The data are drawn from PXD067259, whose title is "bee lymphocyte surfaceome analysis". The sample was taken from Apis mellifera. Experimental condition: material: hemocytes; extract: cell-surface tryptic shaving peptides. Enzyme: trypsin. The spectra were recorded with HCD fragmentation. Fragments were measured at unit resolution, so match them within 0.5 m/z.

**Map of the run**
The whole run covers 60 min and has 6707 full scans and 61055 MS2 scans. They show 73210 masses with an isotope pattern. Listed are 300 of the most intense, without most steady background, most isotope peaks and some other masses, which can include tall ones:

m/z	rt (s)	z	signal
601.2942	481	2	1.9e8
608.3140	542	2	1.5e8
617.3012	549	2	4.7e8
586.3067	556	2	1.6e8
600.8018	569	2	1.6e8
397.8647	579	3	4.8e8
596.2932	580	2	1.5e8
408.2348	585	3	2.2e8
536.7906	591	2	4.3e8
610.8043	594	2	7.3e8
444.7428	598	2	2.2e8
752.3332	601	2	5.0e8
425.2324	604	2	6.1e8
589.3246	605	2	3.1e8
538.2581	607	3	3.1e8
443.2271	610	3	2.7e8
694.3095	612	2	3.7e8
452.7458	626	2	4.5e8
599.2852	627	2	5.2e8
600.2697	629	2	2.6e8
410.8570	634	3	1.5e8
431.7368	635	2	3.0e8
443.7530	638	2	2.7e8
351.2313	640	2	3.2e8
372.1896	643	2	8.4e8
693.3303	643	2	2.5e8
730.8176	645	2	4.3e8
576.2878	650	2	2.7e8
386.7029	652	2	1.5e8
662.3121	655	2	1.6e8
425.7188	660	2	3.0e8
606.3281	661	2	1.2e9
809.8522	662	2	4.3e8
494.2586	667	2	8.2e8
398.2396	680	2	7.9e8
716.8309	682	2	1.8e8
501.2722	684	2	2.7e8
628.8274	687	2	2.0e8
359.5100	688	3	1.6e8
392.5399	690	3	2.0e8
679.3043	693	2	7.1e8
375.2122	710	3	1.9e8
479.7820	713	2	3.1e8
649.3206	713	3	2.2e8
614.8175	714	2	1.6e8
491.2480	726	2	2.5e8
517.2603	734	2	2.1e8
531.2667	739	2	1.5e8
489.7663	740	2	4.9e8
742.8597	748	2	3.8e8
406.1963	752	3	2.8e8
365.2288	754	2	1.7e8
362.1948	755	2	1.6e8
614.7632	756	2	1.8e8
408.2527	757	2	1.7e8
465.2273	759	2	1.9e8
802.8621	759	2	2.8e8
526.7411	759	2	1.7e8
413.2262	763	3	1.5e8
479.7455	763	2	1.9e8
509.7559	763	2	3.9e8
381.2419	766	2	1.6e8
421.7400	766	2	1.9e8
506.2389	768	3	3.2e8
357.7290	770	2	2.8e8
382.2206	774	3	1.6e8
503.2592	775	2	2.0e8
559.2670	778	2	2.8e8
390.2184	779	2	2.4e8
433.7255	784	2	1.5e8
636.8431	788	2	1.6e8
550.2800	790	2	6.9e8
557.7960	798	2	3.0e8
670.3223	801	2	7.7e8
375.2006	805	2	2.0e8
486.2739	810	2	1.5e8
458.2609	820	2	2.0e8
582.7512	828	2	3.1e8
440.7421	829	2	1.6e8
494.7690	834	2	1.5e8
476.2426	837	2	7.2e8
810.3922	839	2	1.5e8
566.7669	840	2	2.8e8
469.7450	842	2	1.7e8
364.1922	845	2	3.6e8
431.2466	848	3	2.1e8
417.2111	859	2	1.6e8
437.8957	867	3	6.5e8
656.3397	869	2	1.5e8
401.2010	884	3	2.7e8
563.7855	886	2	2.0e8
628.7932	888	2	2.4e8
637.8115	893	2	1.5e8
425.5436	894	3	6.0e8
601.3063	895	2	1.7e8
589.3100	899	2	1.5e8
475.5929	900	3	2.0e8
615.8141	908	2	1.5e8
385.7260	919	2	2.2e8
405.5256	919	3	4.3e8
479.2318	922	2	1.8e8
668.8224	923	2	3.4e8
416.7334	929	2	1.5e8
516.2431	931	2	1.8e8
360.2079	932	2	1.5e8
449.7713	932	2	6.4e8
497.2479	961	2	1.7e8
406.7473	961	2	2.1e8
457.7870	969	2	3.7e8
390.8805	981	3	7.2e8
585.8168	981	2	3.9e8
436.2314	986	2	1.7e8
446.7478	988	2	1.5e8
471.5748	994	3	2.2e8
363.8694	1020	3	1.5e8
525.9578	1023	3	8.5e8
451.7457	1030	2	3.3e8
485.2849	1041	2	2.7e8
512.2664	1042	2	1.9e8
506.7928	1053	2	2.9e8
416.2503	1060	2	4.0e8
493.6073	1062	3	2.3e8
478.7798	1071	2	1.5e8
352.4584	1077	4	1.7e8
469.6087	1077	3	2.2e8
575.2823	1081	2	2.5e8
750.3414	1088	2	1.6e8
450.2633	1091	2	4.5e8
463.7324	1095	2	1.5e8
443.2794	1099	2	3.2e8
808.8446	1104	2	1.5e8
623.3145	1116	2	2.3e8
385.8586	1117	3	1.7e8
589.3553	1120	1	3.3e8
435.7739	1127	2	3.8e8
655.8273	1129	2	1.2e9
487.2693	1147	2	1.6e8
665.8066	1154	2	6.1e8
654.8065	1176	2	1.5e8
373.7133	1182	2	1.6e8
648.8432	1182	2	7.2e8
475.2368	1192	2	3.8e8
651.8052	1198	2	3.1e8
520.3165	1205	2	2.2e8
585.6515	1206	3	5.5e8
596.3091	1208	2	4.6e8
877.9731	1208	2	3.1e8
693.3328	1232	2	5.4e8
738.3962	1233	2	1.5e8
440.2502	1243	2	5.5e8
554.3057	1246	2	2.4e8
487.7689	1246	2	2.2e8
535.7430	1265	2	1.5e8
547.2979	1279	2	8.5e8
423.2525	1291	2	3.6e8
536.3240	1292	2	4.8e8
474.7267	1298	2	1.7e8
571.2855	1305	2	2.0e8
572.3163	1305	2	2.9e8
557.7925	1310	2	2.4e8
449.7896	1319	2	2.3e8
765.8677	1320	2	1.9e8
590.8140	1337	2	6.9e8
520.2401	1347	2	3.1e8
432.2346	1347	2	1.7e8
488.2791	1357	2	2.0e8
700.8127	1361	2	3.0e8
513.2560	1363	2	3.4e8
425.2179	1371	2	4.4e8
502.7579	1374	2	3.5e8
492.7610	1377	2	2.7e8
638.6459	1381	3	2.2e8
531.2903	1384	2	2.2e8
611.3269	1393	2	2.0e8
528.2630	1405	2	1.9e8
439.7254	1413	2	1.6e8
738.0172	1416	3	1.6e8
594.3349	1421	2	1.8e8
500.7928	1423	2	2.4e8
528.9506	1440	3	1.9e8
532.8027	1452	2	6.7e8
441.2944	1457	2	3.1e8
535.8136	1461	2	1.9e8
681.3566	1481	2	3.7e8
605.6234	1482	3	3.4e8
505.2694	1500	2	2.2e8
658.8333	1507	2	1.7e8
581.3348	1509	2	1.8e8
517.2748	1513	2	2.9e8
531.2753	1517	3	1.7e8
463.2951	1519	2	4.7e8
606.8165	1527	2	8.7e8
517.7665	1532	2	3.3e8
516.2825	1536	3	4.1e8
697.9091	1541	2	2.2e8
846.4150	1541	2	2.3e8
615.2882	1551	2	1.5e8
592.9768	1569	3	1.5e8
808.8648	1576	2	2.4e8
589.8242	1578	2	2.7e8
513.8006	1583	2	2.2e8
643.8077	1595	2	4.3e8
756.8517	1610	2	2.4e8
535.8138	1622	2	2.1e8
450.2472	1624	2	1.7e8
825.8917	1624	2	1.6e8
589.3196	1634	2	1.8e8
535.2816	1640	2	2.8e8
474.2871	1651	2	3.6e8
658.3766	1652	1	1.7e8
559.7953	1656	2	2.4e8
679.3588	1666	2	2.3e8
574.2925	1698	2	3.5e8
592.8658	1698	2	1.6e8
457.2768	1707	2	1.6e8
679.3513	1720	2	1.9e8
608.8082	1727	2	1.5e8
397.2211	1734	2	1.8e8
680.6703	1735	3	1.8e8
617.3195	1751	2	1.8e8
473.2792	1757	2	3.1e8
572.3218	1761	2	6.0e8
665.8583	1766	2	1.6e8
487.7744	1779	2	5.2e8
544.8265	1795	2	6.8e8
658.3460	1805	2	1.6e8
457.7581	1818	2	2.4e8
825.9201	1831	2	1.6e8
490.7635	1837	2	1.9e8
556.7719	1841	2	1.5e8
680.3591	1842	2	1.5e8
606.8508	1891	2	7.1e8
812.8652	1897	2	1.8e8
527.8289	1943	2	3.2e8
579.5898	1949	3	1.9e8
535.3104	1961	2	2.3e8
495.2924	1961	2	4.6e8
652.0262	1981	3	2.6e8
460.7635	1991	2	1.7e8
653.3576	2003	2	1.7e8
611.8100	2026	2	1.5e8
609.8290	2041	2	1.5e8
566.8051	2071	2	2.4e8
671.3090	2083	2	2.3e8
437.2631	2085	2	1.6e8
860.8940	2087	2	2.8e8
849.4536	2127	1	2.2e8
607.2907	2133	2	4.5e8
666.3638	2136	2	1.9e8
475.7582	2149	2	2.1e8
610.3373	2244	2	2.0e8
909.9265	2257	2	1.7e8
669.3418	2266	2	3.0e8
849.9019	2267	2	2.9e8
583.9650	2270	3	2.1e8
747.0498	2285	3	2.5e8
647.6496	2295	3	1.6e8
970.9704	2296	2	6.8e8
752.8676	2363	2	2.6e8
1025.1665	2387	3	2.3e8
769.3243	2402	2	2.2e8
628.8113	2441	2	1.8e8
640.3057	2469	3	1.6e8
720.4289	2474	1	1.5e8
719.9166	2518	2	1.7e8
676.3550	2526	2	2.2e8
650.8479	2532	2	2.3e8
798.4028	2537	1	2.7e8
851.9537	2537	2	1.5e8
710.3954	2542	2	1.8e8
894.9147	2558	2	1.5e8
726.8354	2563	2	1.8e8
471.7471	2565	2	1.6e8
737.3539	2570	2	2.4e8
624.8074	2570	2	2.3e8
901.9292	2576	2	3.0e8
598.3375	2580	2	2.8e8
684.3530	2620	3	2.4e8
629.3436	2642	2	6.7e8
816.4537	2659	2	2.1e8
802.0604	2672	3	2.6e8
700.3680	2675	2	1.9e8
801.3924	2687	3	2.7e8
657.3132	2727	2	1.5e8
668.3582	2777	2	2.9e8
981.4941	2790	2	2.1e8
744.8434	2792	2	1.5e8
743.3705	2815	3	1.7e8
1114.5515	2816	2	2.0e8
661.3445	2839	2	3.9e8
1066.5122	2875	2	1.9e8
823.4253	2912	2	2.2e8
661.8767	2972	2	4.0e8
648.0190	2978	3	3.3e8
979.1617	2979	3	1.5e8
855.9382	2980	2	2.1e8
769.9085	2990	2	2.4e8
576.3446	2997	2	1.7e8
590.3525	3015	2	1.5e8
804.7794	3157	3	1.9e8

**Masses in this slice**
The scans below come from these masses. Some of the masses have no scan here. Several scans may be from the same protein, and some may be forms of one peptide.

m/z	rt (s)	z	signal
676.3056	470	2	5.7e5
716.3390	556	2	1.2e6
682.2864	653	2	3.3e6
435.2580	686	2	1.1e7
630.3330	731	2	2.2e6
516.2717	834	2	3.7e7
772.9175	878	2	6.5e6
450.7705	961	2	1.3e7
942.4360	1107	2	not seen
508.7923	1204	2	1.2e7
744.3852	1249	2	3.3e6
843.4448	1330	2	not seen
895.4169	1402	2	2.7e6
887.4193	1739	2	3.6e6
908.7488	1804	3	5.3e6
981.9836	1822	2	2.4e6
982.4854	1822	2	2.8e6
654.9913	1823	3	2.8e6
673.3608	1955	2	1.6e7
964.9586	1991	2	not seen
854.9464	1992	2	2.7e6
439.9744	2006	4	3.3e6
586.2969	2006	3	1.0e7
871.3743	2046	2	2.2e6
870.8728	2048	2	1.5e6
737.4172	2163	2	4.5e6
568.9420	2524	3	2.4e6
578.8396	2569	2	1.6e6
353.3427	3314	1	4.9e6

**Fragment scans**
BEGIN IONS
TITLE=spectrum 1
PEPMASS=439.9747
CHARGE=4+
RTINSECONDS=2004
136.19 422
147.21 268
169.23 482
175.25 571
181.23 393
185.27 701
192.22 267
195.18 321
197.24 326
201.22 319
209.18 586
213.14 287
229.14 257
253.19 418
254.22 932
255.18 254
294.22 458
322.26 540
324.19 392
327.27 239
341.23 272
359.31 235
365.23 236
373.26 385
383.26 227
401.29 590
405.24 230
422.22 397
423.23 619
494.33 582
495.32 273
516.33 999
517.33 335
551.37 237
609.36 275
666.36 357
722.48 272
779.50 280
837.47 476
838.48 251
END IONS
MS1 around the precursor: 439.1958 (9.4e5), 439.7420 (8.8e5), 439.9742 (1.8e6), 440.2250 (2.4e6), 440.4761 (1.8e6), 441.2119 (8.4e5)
Potential peptides:
1) RPFDPVAHDLDATFR | 99%
Matched peaks:
- y1+, 175.25
- b3++, 201.22
- b2+, 254.22
- y2+, 322.26
- a3+, 373.26
- b3-H2O+ or b7-H2O++, 383.26
- b3+, 401.29
- y3-H2O+, 405.24
- b11+++, 422.22
- y3+, 423.23
- y4+, 494.33
- b4+, 516.33
- b4+ iso1, 517.33
- y5+, 609.36
- y6+, 722.48
- y7+, 837.47
- y7+ iso1, 838.48

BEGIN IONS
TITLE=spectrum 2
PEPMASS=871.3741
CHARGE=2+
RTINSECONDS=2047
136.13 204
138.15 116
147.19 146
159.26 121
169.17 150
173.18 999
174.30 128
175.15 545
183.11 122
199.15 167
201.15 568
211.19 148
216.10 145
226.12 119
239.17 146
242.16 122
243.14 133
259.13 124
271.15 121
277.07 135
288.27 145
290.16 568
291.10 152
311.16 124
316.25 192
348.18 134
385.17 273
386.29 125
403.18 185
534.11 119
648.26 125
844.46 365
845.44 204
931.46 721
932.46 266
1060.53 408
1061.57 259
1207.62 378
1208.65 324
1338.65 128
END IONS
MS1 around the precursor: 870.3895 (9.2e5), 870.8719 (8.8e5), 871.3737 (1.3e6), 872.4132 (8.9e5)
Potential peptides:
1) SLSDMFESPVNEDDR isolated at M+1 | 99%
Matched peaks:
- a2+, 173.18
- y1+, 175.15
- b2-H2O+, 183.11
- b2+, 201.15
- b3-NH3+, 271.15
- b3+, 288.27
- y2+, 290.16
- b4-H2O+, 385.17
- b4+, 403.18
- y4+ or b5+, 534.11
- y5+, 648.26
- y7+, 844.46
- y7+ iso1, 845.44
- y8+, 931.46
- y8+ iso1, 932.46
- y9+, 1060.53
- y9+ iso1, 1061.57
- y10+, 1207.62
- y10+ iso1, 1208.65
- y11+, 1338.65

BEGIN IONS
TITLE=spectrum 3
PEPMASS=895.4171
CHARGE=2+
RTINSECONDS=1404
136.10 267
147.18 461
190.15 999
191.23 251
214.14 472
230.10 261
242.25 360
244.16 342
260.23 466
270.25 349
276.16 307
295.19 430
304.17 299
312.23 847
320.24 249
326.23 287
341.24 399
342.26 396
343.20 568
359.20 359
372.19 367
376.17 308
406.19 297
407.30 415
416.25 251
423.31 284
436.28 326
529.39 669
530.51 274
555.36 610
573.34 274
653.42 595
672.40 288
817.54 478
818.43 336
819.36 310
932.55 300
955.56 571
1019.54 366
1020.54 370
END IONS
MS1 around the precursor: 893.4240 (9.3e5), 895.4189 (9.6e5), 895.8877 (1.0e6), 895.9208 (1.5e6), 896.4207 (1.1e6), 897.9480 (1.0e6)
Potential peptides:
1) (+42.01)-M(+15.99)EGGDGPSAISSNPTAIK | 90%
Matched peaks:
- y1+, 147.18
- b1+, 190.15
- y2-H2O+, 242.25
- y2+, 260.23
- b3+, 376.17
- y5+, 529.39
- y5+ iso1, 530.51
- y8+, 817.54

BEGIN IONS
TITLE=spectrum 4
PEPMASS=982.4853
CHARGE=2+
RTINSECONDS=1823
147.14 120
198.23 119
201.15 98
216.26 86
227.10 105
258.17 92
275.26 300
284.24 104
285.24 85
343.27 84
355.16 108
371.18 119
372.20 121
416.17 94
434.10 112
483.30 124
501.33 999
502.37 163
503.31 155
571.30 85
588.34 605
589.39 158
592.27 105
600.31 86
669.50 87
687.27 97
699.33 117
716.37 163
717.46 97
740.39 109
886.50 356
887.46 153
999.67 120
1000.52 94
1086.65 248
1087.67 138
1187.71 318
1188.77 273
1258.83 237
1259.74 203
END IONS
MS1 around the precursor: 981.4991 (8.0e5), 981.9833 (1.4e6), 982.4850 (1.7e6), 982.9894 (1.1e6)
Potential peptides:
1) ASGSSSDLATSLGLQSPEGAK isolated at M+1 | 99%
Matched peaks:
- y1+, 147.14
- b3-H2O+, 198.23
- y2-NH3+, 201.15
- b3+, 216.26
- y3-NH3+, 258.17
- y3+, 275.26
- b5-H2O+, 372.20
- y5-H2O+, 483.30
- y5+, 501.33
- y5+ iso1, 502.37
- y6-NH3+, 571.30
- y6+, 588.34
- y6+ iso1, 589.39
- b7+, 592.27
- b8-H2O+, 687.27
- y7-NH3+, 699.33
- y7+, 716.37
- y7+ iso1, 717.46
- y9+, 886.50
- y9+ iso1, 887.46
- y10+, 999.67
- y10+ iso1, 1000.52
- y11+, 1086.65
- y11+ iso1, 1087.67
- y12+, 1187.71
- y12+ iso1, 1188.77
- y13+, 1258.83
- y13+ iso1, 1259.74

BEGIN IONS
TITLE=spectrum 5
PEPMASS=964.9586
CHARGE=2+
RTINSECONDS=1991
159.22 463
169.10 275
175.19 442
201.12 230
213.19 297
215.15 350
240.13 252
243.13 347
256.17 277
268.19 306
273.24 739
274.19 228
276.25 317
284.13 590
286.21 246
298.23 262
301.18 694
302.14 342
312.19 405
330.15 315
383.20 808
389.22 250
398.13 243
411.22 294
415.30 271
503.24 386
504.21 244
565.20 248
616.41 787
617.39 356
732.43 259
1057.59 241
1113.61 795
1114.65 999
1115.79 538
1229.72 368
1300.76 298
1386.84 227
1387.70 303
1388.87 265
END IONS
Potential peptides:
1) NWNQSADGPEVDLGAVTR | 90%
Matched peaks:
- W immonium, 159.22
- y1+, 175.19
- a2+, 273.24
- y2+, 276.25
- b2-NH3+, 284.13
- b2+, 301.18
- b3-NH3+, 398.13
- b3+, 415.30
- y5+, 503.24
- y6+, 616.41
- y6+ iso1, 617.39
- y11+, 1113.61
- y14+, 1386.84

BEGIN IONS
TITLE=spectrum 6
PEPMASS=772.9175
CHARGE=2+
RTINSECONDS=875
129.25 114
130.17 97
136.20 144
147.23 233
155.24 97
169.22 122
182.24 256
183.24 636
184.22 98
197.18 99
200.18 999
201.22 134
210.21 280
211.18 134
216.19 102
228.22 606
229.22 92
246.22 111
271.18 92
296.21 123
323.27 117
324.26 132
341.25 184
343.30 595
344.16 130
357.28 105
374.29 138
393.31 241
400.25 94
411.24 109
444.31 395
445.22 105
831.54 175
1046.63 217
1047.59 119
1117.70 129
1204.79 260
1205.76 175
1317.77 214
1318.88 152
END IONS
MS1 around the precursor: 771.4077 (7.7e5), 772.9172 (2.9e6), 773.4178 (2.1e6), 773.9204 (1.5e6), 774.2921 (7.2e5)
Potential peptides:
1) QVISASQSNSVTPVK | 99%
Matched peaks:
- y1-H2O+, 129.25
- y1+, 147.23
- a2+, 200.18
- b2-H2O+, 210.21
- b2+, 228.22
- y2+, 246.22
- b3-H2O+, 323.27
- b3-NH3+, 324.26
- b3+, 341.25
- y3+, 343.30
- a4+, 400.25
- b4-NH3+, 411.24
- y4+, 444.31
- y4+ iso1, 445.22
- y8+, 831.54
- y10+, 1046.63
- y10+ iso1, 1047.59
- y11+, 1117.70
- y12+, 1204.79
- y12+ iso1, 1205.76
- y13+, 1317.77
- y13+ iso1, 1318.88

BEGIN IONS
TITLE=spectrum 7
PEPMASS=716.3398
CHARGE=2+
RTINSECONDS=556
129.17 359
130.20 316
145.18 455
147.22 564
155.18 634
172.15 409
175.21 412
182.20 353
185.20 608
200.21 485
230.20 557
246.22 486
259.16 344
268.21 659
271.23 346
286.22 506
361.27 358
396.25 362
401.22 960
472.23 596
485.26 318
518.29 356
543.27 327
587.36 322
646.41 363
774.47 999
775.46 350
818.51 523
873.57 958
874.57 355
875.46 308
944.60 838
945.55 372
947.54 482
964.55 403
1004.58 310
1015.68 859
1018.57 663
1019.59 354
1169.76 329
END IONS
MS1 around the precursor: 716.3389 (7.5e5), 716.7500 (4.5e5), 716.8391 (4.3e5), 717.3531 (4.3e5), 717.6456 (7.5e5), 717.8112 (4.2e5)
Potential peptides:
1) (+42.01)-AATQAESQQNDVK | 99%
Matched peaks:
- y1-H2O+, 129.17
- y1+, 147.22
- b2+, 185.20
- y2+, 246.22
- b3-H2O+, 268.21
- b3+, 286.22
- y3+, 361.27
- b4-H2O+, 396.25
- b5+, 485.26
- y7+, 818.51
- y8+, 947.54
- y9+, 1018.57
- y9+ iso1, 1019.59

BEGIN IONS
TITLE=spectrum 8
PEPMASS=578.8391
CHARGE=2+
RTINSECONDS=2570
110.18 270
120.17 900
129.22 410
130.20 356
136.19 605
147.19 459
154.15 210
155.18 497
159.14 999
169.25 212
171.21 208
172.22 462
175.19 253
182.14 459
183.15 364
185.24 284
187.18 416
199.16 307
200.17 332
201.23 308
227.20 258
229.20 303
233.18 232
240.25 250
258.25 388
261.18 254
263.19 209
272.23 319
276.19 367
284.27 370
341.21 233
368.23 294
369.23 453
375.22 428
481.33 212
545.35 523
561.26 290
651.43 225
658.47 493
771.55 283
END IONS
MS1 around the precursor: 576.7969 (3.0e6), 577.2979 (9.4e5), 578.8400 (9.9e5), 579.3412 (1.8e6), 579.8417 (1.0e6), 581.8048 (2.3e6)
Potential peptides:
1) QAWIIGIVEK | 99%
Matched peaks:
- y1-H2O+, 129.22
- y1+, 147.19
- W immonium, 159.14
- a2+, 172.22
- b2-H2O+, 182.14
- b2+, 200.17
- y2+, 276.19
- b3-H2O+, 368.23
- b3-NH3+, 369.23
- y3+, 375.22
- b4-H2O+, 481.33
- y5+, 545.35
- b6-H2O+, 651.43
- y6+, 658.47
- y7+, 771.55

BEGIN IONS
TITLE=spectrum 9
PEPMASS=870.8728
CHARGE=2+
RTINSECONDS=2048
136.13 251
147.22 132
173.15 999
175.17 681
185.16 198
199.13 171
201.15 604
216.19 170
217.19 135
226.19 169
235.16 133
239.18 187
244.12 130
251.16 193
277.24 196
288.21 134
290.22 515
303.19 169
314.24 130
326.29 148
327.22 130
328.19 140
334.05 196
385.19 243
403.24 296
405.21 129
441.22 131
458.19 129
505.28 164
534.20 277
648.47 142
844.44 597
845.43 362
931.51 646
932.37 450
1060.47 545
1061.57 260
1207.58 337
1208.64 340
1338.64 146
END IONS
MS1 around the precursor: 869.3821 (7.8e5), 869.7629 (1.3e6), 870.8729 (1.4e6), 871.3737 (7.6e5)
Potential peptides:
1) SLSDMFESPVNEDDR | 99%
Matched peaks:
- a2+, 173.15
- y1+, 175.17
- b2+, 201.15
- b3+, 288.21
- y2+, 290.22
- b4-H2O+, 385.19
- b4+, 403.24
- y3+, 405.21
- y4+ or b5+, 534.20
- y5+, 648.47
- y7+, 844.44
- y7+ iso1, 845.43
- y8+, 931.51
- y8+ iso1, 932.37
- y9+, 1060.47
- y9+ iso1, 1061.57
- y10+, 1207.58
- y11+, 1338.64

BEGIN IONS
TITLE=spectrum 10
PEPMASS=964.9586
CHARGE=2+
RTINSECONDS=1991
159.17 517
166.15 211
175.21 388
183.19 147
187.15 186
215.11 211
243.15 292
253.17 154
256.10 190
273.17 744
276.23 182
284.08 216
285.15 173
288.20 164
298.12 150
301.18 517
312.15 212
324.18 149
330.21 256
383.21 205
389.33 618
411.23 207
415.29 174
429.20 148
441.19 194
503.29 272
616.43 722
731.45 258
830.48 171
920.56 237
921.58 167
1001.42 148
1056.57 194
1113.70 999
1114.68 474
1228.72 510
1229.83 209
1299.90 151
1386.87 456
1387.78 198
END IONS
The same precursor as scan 5 and at about the same time. The peaks in common include scan 5's b2+, b3+, y1+, y2+, y5+, y6+, y11+ and y14+.
Potential peptides:
1) NWNQSADGPEVDLGAVTR | 99%
Matched peaks:
- W immonium, 159.17
- y1+, 175.21
- a2+, 273.17
- y2+, 276.23
- b2-NH3+, 284.08
- b2+, 301.18
- b3+, 415.29
- y4-NH3+, 429.20
- y5+, 503.29
- y6+, 616.43
- y7+, 731.45
- y8+, 830.48
- y10+, 1056.57
- y11+, 1113.70
- y11+ iso1, 1114.68
- y12+, 1228.72
- y12+ iso1, 1229.83
- y13+, 1299.90
- y14+, 1386.87
- y14+ iso1, 1387.78

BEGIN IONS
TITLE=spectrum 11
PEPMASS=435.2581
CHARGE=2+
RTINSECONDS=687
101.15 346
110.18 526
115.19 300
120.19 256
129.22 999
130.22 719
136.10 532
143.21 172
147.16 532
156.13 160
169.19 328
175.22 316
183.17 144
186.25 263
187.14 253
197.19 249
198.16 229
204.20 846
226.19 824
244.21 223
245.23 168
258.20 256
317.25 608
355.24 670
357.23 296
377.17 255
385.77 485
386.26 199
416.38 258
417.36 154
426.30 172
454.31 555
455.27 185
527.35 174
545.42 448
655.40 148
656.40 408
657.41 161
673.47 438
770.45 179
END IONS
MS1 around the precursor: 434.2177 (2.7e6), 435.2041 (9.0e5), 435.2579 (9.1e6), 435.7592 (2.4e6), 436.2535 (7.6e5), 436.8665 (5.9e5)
Potential peptides:
1) VPQEVLGK | 99%
Matched peaks:
- y1-H2O+, 129.22
- y1+, 147.16
- a2+, 169.19
- y2-H2O+, 186.25
- b2+, 197.19
- y2+, 204.20
- y3+, 317.25
- y7++, 385.77
- y4+, 416.38
- b4+, 454.31
- b4+ iso1, 455.27
- y5-H2O+, 527.35
- y5+, 545.42
- y6+, 673.47
- y7+, 770.45

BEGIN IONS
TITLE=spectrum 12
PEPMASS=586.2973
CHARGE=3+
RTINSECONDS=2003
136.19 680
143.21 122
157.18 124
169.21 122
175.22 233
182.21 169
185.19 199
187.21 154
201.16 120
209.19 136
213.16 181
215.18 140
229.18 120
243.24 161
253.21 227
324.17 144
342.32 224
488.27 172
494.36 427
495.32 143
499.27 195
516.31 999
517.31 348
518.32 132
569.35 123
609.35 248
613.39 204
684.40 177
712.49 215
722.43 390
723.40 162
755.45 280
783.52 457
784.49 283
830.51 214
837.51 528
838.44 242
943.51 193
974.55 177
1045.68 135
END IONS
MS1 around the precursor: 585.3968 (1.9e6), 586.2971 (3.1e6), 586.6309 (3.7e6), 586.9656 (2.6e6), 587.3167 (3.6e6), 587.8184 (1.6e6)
Same neutral mass as scan 1, at another charge and at about the same time. Shared peaks include that scan's b3++, b4+, y1+, y4+, y5+, y6+ and y7+.
Potential peptides:
1) RPFDPVAHDLDATFR | 99%
Matched peaks:
- y1-H2O+, 157.18
- y1+, 175.22
- b3++, 201.16
- y4+, 494.36
- y4+ iso1, 495.32
- b4-NH3+, 499.27
- b4+, 516.31
- b4+ iso1, 517.31
- y5+, 609.35
- b5+, 613.39
- b6+, 712.49
- y6+, 722.43
- y6+ iso1, 723.40
- b7+, 783.52
- b7+ iso1, 784.49
- y7+, 837.51
- y7+ iso1, 838.44
- y8+, 974.55
- y9+, 1045.68

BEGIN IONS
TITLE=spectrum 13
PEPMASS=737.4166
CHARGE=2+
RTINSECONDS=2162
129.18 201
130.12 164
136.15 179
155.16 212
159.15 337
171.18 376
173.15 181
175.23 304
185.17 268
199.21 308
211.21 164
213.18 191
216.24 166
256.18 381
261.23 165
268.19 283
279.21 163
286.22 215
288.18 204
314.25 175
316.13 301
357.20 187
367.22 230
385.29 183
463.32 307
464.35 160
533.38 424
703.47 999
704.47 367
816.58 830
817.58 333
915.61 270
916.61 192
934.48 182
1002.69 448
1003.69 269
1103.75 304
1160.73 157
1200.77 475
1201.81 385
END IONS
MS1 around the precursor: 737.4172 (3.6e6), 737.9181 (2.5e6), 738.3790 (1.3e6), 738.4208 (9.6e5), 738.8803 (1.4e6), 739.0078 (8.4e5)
Potential peptides:
1) ATTPTSVLGIGSTIR | 99%
Matched peaks:
- b2-H2O+, 155.16
- b2+, 173.15
- y1+, 175.23
- b3-H2O+, 256.18
- y2+, 288.18
- y5+, 533.38
- y7+, 703.47
- y7+ iso1, 704.47
- y8+, 816.58
- y8+ iso1, 817.58
- y9+, 915.61
- y9+ iso1, 916.61
- y10+, 1002.69
- y10+ iso1, 1003.69
- y11+, 1103.75
- y12+, 1200.77
- y12+ iso1, 1201.81

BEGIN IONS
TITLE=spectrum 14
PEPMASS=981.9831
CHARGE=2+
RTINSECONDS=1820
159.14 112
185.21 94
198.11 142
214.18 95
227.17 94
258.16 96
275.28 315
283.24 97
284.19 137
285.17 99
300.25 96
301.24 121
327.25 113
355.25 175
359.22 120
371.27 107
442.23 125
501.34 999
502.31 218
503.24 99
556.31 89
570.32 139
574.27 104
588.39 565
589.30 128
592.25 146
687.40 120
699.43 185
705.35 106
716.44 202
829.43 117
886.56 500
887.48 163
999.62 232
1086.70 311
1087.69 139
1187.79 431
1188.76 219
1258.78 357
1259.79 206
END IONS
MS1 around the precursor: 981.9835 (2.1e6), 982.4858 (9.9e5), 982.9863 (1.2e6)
Potential peptides:
1) ASGSSSDLATSLGLQSPEGAK | 99%
Matched peaks:
- b2+, 159.14
- b3-H2O+, 198.11
- y3-NH3+, 258.16
- y3+, 275.28
- y5+, 501.34
- y5+ iso1, 502.31
- y6-H2O+, 570.32
- b7-H2O+, 574.27
- y6+, 588.39
- y6+ iso1, 589.30
- b7+, 592.25
- b8-H2O+, 687.40
- y7-NH3+, 699.43
- b8+, 705.35
- y7+, 716.44
- y8+, 829.43
- y9+, 886.56
- y9+ iso1, 887.48
- y10+, 999.62
- y11+, 1086.70
- y11+ iso1, 1087.69
- y12+, 1187.79
- y12+ iso1, 1188.76
- y13+, 1258.78
- y13+ iso1, 1259.79

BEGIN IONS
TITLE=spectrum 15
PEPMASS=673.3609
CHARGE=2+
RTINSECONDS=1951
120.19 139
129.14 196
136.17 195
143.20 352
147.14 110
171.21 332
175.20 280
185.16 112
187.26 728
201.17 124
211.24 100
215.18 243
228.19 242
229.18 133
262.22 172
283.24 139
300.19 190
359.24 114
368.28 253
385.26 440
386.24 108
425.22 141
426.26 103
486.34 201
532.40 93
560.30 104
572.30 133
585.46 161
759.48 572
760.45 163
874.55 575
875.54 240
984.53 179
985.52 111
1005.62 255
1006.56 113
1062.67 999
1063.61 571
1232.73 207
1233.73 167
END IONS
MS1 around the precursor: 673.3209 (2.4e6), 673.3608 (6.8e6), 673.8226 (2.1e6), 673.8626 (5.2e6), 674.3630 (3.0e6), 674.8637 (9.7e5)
Potential peptides:
1) IGIGMDSSVTPLR | 99%
Matched peaks:
- a2+, 143.20
- b2+, 171.21
- y1+, 175.20
- y3-NH3+, 368.28
- y3+, 385.26
- y3+ iso1, 386.24
- y4+, 486.34
- y5+, 585.46
- y7+, 759.48
- y7+ iso1, 760.45
- y8+, 874.55
- y8+ iso1, 875.54
- y9+, 1005.62
- y9+ iso1, 1006.56
- y10+, 1062.67
- y10+ iso1, 1063.61
- y12+, 1232.73
- y12+ iso1, 1233.73

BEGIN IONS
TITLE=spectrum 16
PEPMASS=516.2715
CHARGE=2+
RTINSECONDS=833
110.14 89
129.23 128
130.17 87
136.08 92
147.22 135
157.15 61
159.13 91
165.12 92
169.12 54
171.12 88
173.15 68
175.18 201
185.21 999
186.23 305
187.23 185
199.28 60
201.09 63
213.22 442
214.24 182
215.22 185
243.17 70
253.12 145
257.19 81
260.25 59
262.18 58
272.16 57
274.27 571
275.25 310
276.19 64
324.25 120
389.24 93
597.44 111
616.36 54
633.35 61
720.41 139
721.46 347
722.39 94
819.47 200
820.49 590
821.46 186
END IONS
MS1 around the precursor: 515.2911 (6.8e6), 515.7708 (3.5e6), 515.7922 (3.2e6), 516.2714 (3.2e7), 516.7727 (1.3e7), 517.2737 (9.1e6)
Potential peptides:
1) LVVSEDDVR | 99%
Matched peaks:
- y1-H2O+, 157.15
- y1+, 175.18
- a2+, 185.21
- b2+, 213.22
- y2-NH3+, 257.19
- y2+, 274.27
- y3+, 389.24
- y5-NH3+, 616.36
- y5+, 633.35
- y6+, 720.41
- y7+, 819.47

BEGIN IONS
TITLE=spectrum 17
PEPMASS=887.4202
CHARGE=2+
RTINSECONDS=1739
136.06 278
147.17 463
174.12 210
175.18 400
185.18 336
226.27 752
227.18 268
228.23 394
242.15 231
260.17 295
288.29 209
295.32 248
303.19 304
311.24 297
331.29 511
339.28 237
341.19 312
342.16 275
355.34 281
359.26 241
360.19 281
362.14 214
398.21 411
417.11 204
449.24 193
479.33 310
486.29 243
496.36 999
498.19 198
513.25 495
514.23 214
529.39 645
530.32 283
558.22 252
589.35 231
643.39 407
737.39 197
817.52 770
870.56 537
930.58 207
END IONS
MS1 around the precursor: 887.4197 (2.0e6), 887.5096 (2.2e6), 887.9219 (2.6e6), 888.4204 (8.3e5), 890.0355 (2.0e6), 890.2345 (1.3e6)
Compared with scan 3, the neutral mass is about 15.99 Da lighter. The peaks in common include scan 3's y1+, y2+, y5+ and y8+. Moved by the same mass: scan 3's b1+ to 174.12, b3+ to 360.19.
Potential peptides:
1) (+42.01)-MEGGDGPSAISSNPTAIK | 99%
Matched peaks:
- y1+, 147.17
- b1+, 174.12
- y2-H2O+, 242.15
- y2+, 260.17
- b2+, 303.19
- y3+, 331.29
- b3+, 360.19
- b4+, 417.11
- y5+, 529.39
- y5+ iso1, 530.32
- b6+, 589.35
- y6+, 643.39
- y8+, 817.52
- y9+, 930.58

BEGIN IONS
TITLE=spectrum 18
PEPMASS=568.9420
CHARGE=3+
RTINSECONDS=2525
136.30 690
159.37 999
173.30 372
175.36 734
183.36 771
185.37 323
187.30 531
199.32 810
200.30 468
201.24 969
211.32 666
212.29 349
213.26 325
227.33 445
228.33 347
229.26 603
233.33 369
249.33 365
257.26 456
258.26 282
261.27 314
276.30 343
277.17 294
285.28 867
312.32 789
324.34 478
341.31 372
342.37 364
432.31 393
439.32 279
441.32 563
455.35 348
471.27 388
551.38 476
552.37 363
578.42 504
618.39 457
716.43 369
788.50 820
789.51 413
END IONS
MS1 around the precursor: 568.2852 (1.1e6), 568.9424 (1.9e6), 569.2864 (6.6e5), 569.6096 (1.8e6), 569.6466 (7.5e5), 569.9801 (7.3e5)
Potential peptides:
1) SVFHFIEEFQEHR | 99%
Matched peaks:
- y1+, 175.36
- b2+, 187.30
- y2+, 312.32
- y3+, 441.32
- b4+, 471.27
- y5+, 716.43

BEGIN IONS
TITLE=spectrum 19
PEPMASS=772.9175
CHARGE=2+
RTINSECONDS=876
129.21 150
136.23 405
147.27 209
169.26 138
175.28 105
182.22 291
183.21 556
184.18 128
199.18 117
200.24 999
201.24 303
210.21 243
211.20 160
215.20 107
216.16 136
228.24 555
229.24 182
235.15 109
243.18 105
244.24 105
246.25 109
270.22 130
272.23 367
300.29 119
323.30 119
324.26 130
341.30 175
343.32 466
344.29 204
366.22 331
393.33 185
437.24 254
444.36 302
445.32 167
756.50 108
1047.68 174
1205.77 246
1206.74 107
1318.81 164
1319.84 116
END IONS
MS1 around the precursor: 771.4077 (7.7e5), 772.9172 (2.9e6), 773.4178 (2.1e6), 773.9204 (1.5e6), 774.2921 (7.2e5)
Same precursor as scan 6 and at about the same time. Recurring here: scan 6's b2+, b3+, y1+, y2+, y3+ and y4+.
Potential peptides:
1) QVISASQSNSVTPVK | 90%
Matched peaks:
- y1-H2O+, 129.21
- y1+, 147.27
- a2+, 200.24
- b2-H2O+, 210.21
- b2+, 228.24
- y2+, 246.25
- b3-H2O+, 323.30
- b3-NH3+, 324.26
- b3+, 341.30
- y3+, 343.32
- y4+, 444.36

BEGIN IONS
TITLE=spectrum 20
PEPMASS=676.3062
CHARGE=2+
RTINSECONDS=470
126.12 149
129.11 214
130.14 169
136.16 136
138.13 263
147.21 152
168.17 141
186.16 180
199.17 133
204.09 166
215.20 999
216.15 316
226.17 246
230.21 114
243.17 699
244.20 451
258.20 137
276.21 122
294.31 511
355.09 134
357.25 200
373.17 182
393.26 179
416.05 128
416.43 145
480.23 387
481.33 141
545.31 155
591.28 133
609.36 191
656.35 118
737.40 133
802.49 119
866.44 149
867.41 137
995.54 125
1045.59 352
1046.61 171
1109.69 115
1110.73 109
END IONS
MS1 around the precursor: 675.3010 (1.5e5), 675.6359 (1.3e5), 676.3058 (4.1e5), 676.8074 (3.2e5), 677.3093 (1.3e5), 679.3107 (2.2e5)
Potential peptides:
1) IENEEQESVM(+15.99)K | 99%
Matched peaks:
- y1-H2O+, 129.11
- y1+, 147.21
- a2+, 215.20
- b2-NH3+, 226.17
- b2+, 243.17
- y2-H2O+, 276.21
- y2+, 294.31
- b3+, 357.25
- y3+, 393.26
- y4+, 480.23
- y4+ iso1, 481.33
- y5+, 609.36
- y6+, 737.40
- y7+, 866.44
- y8+, 995.54

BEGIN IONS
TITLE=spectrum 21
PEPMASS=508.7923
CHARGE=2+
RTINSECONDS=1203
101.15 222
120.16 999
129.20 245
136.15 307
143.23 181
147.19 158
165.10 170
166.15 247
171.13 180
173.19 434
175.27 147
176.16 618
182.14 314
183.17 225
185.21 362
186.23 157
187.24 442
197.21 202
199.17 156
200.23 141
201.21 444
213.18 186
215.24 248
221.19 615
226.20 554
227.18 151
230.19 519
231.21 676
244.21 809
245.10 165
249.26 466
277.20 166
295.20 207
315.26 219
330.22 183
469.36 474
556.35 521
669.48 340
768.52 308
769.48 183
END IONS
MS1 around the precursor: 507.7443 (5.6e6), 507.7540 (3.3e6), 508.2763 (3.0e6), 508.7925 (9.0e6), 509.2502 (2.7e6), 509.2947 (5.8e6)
Potential peptides:
1) FTVLSPQPK | 99%
Matched peaks:
- y1-H2O+, 129.20
- y1+, 147.19
- a2+, 221.19
- y2-H2O+, 226.20
- b2-H2O+, 231.21
- y2+, 244.21
- b2+, 249.26
- b3-H2O+, 330.22
- y4+, 469.36
- y5+, 556.35
- y6+, 669.48
- y7+, 768.52
- y7+ iso1, 769.48

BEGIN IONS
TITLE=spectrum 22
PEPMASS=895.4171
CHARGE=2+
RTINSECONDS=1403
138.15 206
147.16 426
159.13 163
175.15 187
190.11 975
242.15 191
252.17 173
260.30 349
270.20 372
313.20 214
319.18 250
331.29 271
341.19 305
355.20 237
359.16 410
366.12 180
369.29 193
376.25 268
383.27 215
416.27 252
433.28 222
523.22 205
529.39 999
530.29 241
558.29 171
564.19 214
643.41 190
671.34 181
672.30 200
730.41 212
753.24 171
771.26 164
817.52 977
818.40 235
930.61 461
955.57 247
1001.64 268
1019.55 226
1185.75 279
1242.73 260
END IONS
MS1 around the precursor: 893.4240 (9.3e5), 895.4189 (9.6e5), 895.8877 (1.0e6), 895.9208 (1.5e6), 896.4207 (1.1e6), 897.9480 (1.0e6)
Same precursor as scan 3 and at about the same time. Shared peaks include scan 3's b1+, b3+, y1+, y2+, y5+ and y8+.
Potential peptides:
1) (+42.01)-M(+15.99)EGGDGPSAISSNPTAIK | 99%
Matched peaks:
- y1+, 147.16
- b1+, 190.11
- y2+, 260.30
- y3-H2O+, 313.20
- b2+, 319.18
- y3+, 331.29
- b3+, 376.25
- b4+, 433.28
- y5+, 529.39
- y6+, 643.41
- y7+, 730.41
- b8-H2O+, 771.26
- y8+, 817.52
- y8+ iso1, 818.40
- y9+, 930.61
- y10+, 1001.64
- y12+, 1185.75
- y13+, 1242.73

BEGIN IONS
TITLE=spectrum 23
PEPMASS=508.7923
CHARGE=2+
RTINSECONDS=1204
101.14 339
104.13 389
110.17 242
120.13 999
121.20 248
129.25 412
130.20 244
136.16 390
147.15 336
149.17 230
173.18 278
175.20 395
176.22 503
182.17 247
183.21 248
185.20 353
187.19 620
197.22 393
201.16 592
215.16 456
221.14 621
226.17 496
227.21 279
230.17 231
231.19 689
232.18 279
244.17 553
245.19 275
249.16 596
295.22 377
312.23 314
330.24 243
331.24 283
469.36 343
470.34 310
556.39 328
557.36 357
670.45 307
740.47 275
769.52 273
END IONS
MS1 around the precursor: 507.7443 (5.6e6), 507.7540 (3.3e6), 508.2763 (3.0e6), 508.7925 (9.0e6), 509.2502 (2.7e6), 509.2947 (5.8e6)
The same precursor as scan 21 and at about the same time. Recurring here: that scan's b2+, y1+, y2+, y4+ and y5+.
Potential peptides:
1) FTVLSPQPK | 99%
Matched peaks:
- y1+, 147.15
- a2+, 221.14
- y2-H2O+, 226.17
- b2-H2O+, 231.19
- y2+, 244.17
- b2+, 249.16
- b3-H2O+, 330.24
- b3-NH3+, 331.24
- y4+, 469.36
- y5+, 556.39

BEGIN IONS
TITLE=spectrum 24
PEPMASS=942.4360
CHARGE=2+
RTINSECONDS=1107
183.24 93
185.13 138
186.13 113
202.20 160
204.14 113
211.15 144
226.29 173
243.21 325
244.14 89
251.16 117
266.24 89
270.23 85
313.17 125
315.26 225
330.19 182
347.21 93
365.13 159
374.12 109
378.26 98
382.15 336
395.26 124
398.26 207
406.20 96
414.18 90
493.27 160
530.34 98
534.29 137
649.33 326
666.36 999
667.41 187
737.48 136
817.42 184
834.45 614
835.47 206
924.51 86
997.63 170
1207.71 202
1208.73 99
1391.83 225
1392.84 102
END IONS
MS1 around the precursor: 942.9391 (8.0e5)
Potential peptides:
1) YSNQPSPLYPAPGNHQN | 99%
Matched peaks:
- y2-H2O+, 243.21
- b2+, 251.16
- b3-H2O+, 347.21
- b3+, 365.13
- y3+, 398.26
- b4+, 493.27
- a6+ or y6-NH3+, 649.33
- y6+, 666.36
- y6+ iso1, 667.41
- y7+, 737.48
- y8-NH3+ or y15++, 817.42
- y8+, 834.45
- y8+ iso1, 835.47
- y9+, 997.63
- y11+, 1207.71
- y11+ iso1, 1208.73
- y13+, 1391.83
- y13+ iso1, 1392.84

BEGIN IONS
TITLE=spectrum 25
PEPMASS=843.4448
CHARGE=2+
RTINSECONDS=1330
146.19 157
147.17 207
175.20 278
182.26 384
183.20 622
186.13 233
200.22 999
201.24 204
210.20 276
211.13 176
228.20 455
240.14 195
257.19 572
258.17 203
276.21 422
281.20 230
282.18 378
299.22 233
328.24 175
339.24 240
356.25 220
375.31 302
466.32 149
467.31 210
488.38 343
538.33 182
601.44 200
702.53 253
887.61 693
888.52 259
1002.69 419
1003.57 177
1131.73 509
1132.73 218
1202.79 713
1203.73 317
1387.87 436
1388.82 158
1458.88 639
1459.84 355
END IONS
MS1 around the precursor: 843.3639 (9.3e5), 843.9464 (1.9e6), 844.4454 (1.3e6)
Potential peptides:
1) QVAGQAEDGQTLLVTR | 99%
Matched peaks:
- y1+, 175.20
- a2+, 200.22
- b2-H2O+, 210.20
- b2+, 228.20
- y2+, 276.21
- b3-H2O+, 281.20
- b3-NH3+, 282.18
- b3+, 299.22
- a4+, 328.24
- b4-NH3+, 339.24
- b4+, 356.25
- y3+, 375.31
- b5-H2O+, 466.32
- b5-NH3+, 467.31
- y4+, 488.38
- b6-NH3+, 538.33
- y5+, 601.44
- y6+, 702.53
- y8+, 887.61
- y8+ iso1, 888.52
- y9+, 1002.69
- y9+ iso1, 1003.57
- y10+, 1131.73
- y10+ iso1, 1132.73
- y11+, 1202.79
- y11+ iso1, 1203.73
- y13+, 1387.87
- y13+ iso1, 1388.82
- y14+, 1458.88
- y14+ iso1, 1459.84

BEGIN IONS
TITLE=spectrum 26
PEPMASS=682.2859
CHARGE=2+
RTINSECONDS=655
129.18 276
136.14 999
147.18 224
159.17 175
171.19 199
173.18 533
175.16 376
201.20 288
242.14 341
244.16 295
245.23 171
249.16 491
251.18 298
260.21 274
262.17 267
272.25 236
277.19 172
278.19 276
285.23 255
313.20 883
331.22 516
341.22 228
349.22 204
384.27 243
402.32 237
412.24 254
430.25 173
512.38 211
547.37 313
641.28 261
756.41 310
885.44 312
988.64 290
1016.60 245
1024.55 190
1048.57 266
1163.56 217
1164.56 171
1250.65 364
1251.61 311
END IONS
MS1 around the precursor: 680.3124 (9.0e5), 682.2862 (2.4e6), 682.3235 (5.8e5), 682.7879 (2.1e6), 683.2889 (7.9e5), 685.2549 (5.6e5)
Potential peptides:
1) ISDYEDESYSR | 99%
Matched peaks:
- Y immonium, 136.14
- a2+, 173.18
- y1+, 175.16
- b2+, 201.20
- y2-H2O+, 244.16
- y2+, 262.17
- y4+, 512.38
- y5+, 641.28
- y6+, 756.41
- y7+, 885.44
- y8+, 1048.57
- y9+, 1163.56
- y9+ iso1, 1164.56
- y10+, 1250.65
- y10+ iso1, 1251.61

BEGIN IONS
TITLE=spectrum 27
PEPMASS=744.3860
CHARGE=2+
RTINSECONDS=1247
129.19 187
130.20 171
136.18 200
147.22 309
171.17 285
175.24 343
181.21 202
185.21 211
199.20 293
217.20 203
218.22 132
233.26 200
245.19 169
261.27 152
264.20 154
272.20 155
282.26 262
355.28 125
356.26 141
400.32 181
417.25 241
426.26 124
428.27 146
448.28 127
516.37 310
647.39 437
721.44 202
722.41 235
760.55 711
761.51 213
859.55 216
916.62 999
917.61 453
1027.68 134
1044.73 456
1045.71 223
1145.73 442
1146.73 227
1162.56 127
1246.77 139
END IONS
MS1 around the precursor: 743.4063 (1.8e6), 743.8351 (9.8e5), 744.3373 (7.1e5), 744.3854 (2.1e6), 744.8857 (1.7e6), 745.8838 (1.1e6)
Potential peptides:
1) GSPTTQGVLMVQNR | 99%
Matched peaks:
- y1+, 175.24
- y2-NH3+, 272.20
- y3-NH3+, 400.32
- y3+, 417.25
- b5-H2O+, 426.26
- y4+, 516.37
- y5+, 647.39
- y6+, 760.55
- y6+ iso1, 761.51
- y7+, 859.55
- y8+, 916.62
- y8+ iso1, 917.61
- y9-NH3+, 1027.68
- y9+, 1044.73
- y9+ iso1, 1045.71
- y10+, 1145.73
- y10+ iso1, 1146.73
- y11+, 1246.77

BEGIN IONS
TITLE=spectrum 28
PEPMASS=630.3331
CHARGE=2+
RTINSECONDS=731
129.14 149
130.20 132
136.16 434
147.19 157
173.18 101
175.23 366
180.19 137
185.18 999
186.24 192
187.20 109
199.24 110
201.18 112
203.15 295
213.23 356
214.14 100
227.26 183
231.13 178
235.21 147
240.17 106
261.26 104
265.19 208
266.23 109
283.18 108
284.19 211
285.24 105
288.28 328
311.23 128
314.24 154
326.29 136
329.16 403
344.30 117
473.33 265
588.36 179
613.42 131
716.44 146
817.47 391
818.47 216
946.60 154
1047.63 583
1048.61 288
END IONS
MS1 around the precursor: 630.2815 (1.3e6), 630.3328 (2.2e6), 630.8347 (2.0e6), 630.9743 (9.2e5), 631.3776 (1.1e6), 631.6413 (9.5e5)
Potential peptides:
1) LVTETQDNLAR | 99%
Matched peaks:
- y1+, 175.23
- a2+, 185.18
- b2+, 213.23
- b3+, 314.24
- y4+, 473.33
- y5+, 588.36
- y6+, 716.44
- y7+, 817.47
- y7+ iso1, 818.47
- y8+, 946.60
- y9+, 1047.63
- y9+ iso1, 1048.61

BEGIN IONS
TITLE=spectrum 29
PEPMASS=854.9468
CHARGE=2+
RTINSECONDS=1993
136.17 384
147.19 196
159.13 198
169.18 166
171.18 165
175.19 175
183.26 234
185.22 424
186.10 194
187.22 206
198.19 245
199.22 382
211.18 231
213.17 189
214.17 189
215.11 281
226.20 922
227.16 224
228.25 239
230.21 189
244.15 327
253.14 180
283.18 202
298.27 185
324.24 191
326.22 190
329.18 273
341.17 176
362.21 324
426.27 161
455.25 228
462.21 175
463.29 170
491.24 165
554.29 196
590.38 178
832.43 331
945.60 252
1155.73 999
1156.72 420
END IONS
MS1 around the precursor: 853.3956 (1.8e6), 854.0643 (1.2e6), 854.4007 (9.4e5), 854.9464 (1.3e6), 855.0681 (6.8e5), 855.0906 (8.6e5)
Potential peptides:
1) GGVDPQPIINQVEAGSK | 99%
Matched peaks:
- y1+, 147.19
- b3+, 214.17
- b4+, 329.18
- y4+, 362.21
- b5+, 426.27
- y5+, 491.24
- b6+, 554.29
- y6+, 590.38
- y8+, 832.43
- y9+, 945.60
- y11+, 1155.73
- y11+ iso1, 1156.72

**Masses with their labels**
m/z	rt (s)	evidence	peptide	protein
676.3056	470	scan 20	IENEEQESVM(+15.99)K	Trithorax group protein osa isoform X1 (A0A7M7GWN3)
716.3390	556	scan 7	(+42.01)-AATQAESQQNDVK	Trithorax group protein osa isoform X1 (A0A7M7GWN3)
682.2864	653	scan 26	ISDYEDESYSR	Trithorax group protein osa isoform X1 (A0A7M7GWN3)
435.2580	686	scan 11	VPQEVLGK	Selenide, water dikinase (A0A8U0WY11)
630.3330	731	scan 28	LVTETQDNLAR	Trithorax group protein osa isoform X1 (A0A7M7GWN3)
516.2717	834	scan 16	LVVSEDDVR	Selenide, water dikinase (A0A8U0WY11)
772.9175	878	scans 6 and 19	QVISASQSNSVTPVK	Flocculation protein FLO11 isoform X1 (A0A7M7M101)
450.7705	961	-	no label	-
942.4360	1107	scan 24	YSNQPSPLYPAPGNHQN	Trithorax group protein osa isoform X1 (A0A7M7GWN3)
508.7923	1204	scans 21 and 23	FTVLSPQPK	Flocculation protein FLO11 isoform X1 (A0A7M7M101)
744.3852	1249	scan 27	GSPTTQGVLMVQNR	Flocculation protein FLO11 isoform X1 (A0A7M7M101)
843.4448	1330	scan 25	QVAGQAEDGQTLLVTR	Flocculation protein FLO11 isoform X1 (A0A7M7M101)
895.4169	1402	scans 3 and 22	(+42.01)-M(+15.99)EGGDGPSAISSNPTAIK	Flocculation protein FLO11 isoform X1 (A0A7M7M101)
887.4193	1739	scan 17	(+42.01)-MEGGDGPSAISSNPTAIK	Flocculation protein FLO11 isoform X1 (A0A7M7M101)
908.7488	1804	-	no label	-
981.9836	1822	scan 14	ASGSSSDLATSLGLQSPEGAK	Flocculation protein FLO11 isoform X1 (A0A7M7M101)
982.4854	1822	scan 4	ASGSSSDLATSLGLQSPEGAK isolated at M+1	Flocculation protein FLO11 isoform X1 (A0A7M7M101)
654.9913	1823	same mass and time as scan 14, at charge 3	ASGSSSDLATSLGLQSPEGAK	Flocculation protein FLO11 isoform X1 (A0A7M7M101)
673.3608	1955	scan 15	IGIGMDSSVTPLR	Selenide, water dikinase (A0A8U0WY11)
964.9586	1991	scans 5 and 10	NWNQSADGPEVDLGAVTR	Trithorax group protein osa isoform X1 (A0A7M7GWN3)
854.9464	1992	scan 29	GGVDPQPIINQVEAGSK	Trithorax group protein osa isoform X1 (A0A7M7GWN3)
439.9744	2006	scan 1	RPFDPVAHDLDATFR	Selenide, water dikinase (A0A8U0WY11)
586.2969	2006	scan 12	RPFDPVAHDLDATFR	Selenide, water dikinase (A0A8U0WY11)
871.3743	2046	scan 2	SLSDMFESPVNEDDR isolated at M+1	Trithorax group protein osa isoform X1 (A0A7M7GWN3)
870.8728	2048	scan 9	SLSDMFESPVNEDDR	Trithorax group protein osa isoform X1 (A0A7M7GWN3)
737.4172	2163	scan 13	ATTPTSVLGIGSTIR	Flocculation protein FLO11 isoform X1 (A0A7M7M101)
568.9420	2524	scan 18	SVFHFIEEFQEHR	Flocculation protein FLO11 isoform X1 (A0A7M7M101)
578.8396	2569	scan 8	QAWIIGIVEK	Selenide, water dikinase (A0A8U0WY11)
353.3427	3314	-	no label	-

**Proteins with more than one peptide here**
- Scans 1, 8, 11, 12, 15 and 16: 5 peptides of Selenide, water dikinase (LOC410258, A0A8U0WY11). These scans cover residues 32-46, 60-67, 95-107, 257-265 and 378-387 of its 413 residues.
- Scans 2, 5, 7, 9, 10, 20, 24, 26, 28 and 29: 8 peptides of Trithorax group protein osa isoform X1 (412046, A0A7M7GWN3). These scans cover residues 2-14, 953-969, 1359-1375, 1477-1509, 1734-1744, 1767-1777 and 1784-1794 of its 2106 residues.
- Scans 3, 4, 6, 13, 14, 17, 18, 19, 21, 22, 23, 25 and 27: 8 peptides of Flocculation protein FLO11 isoform X1 (409093, A0A7M7M101). These scans cover residues 1-18, 37-49, 412-432, 485-498, 507-521, 613-627, 673-681 and 1007-1022 of its 1153 residues.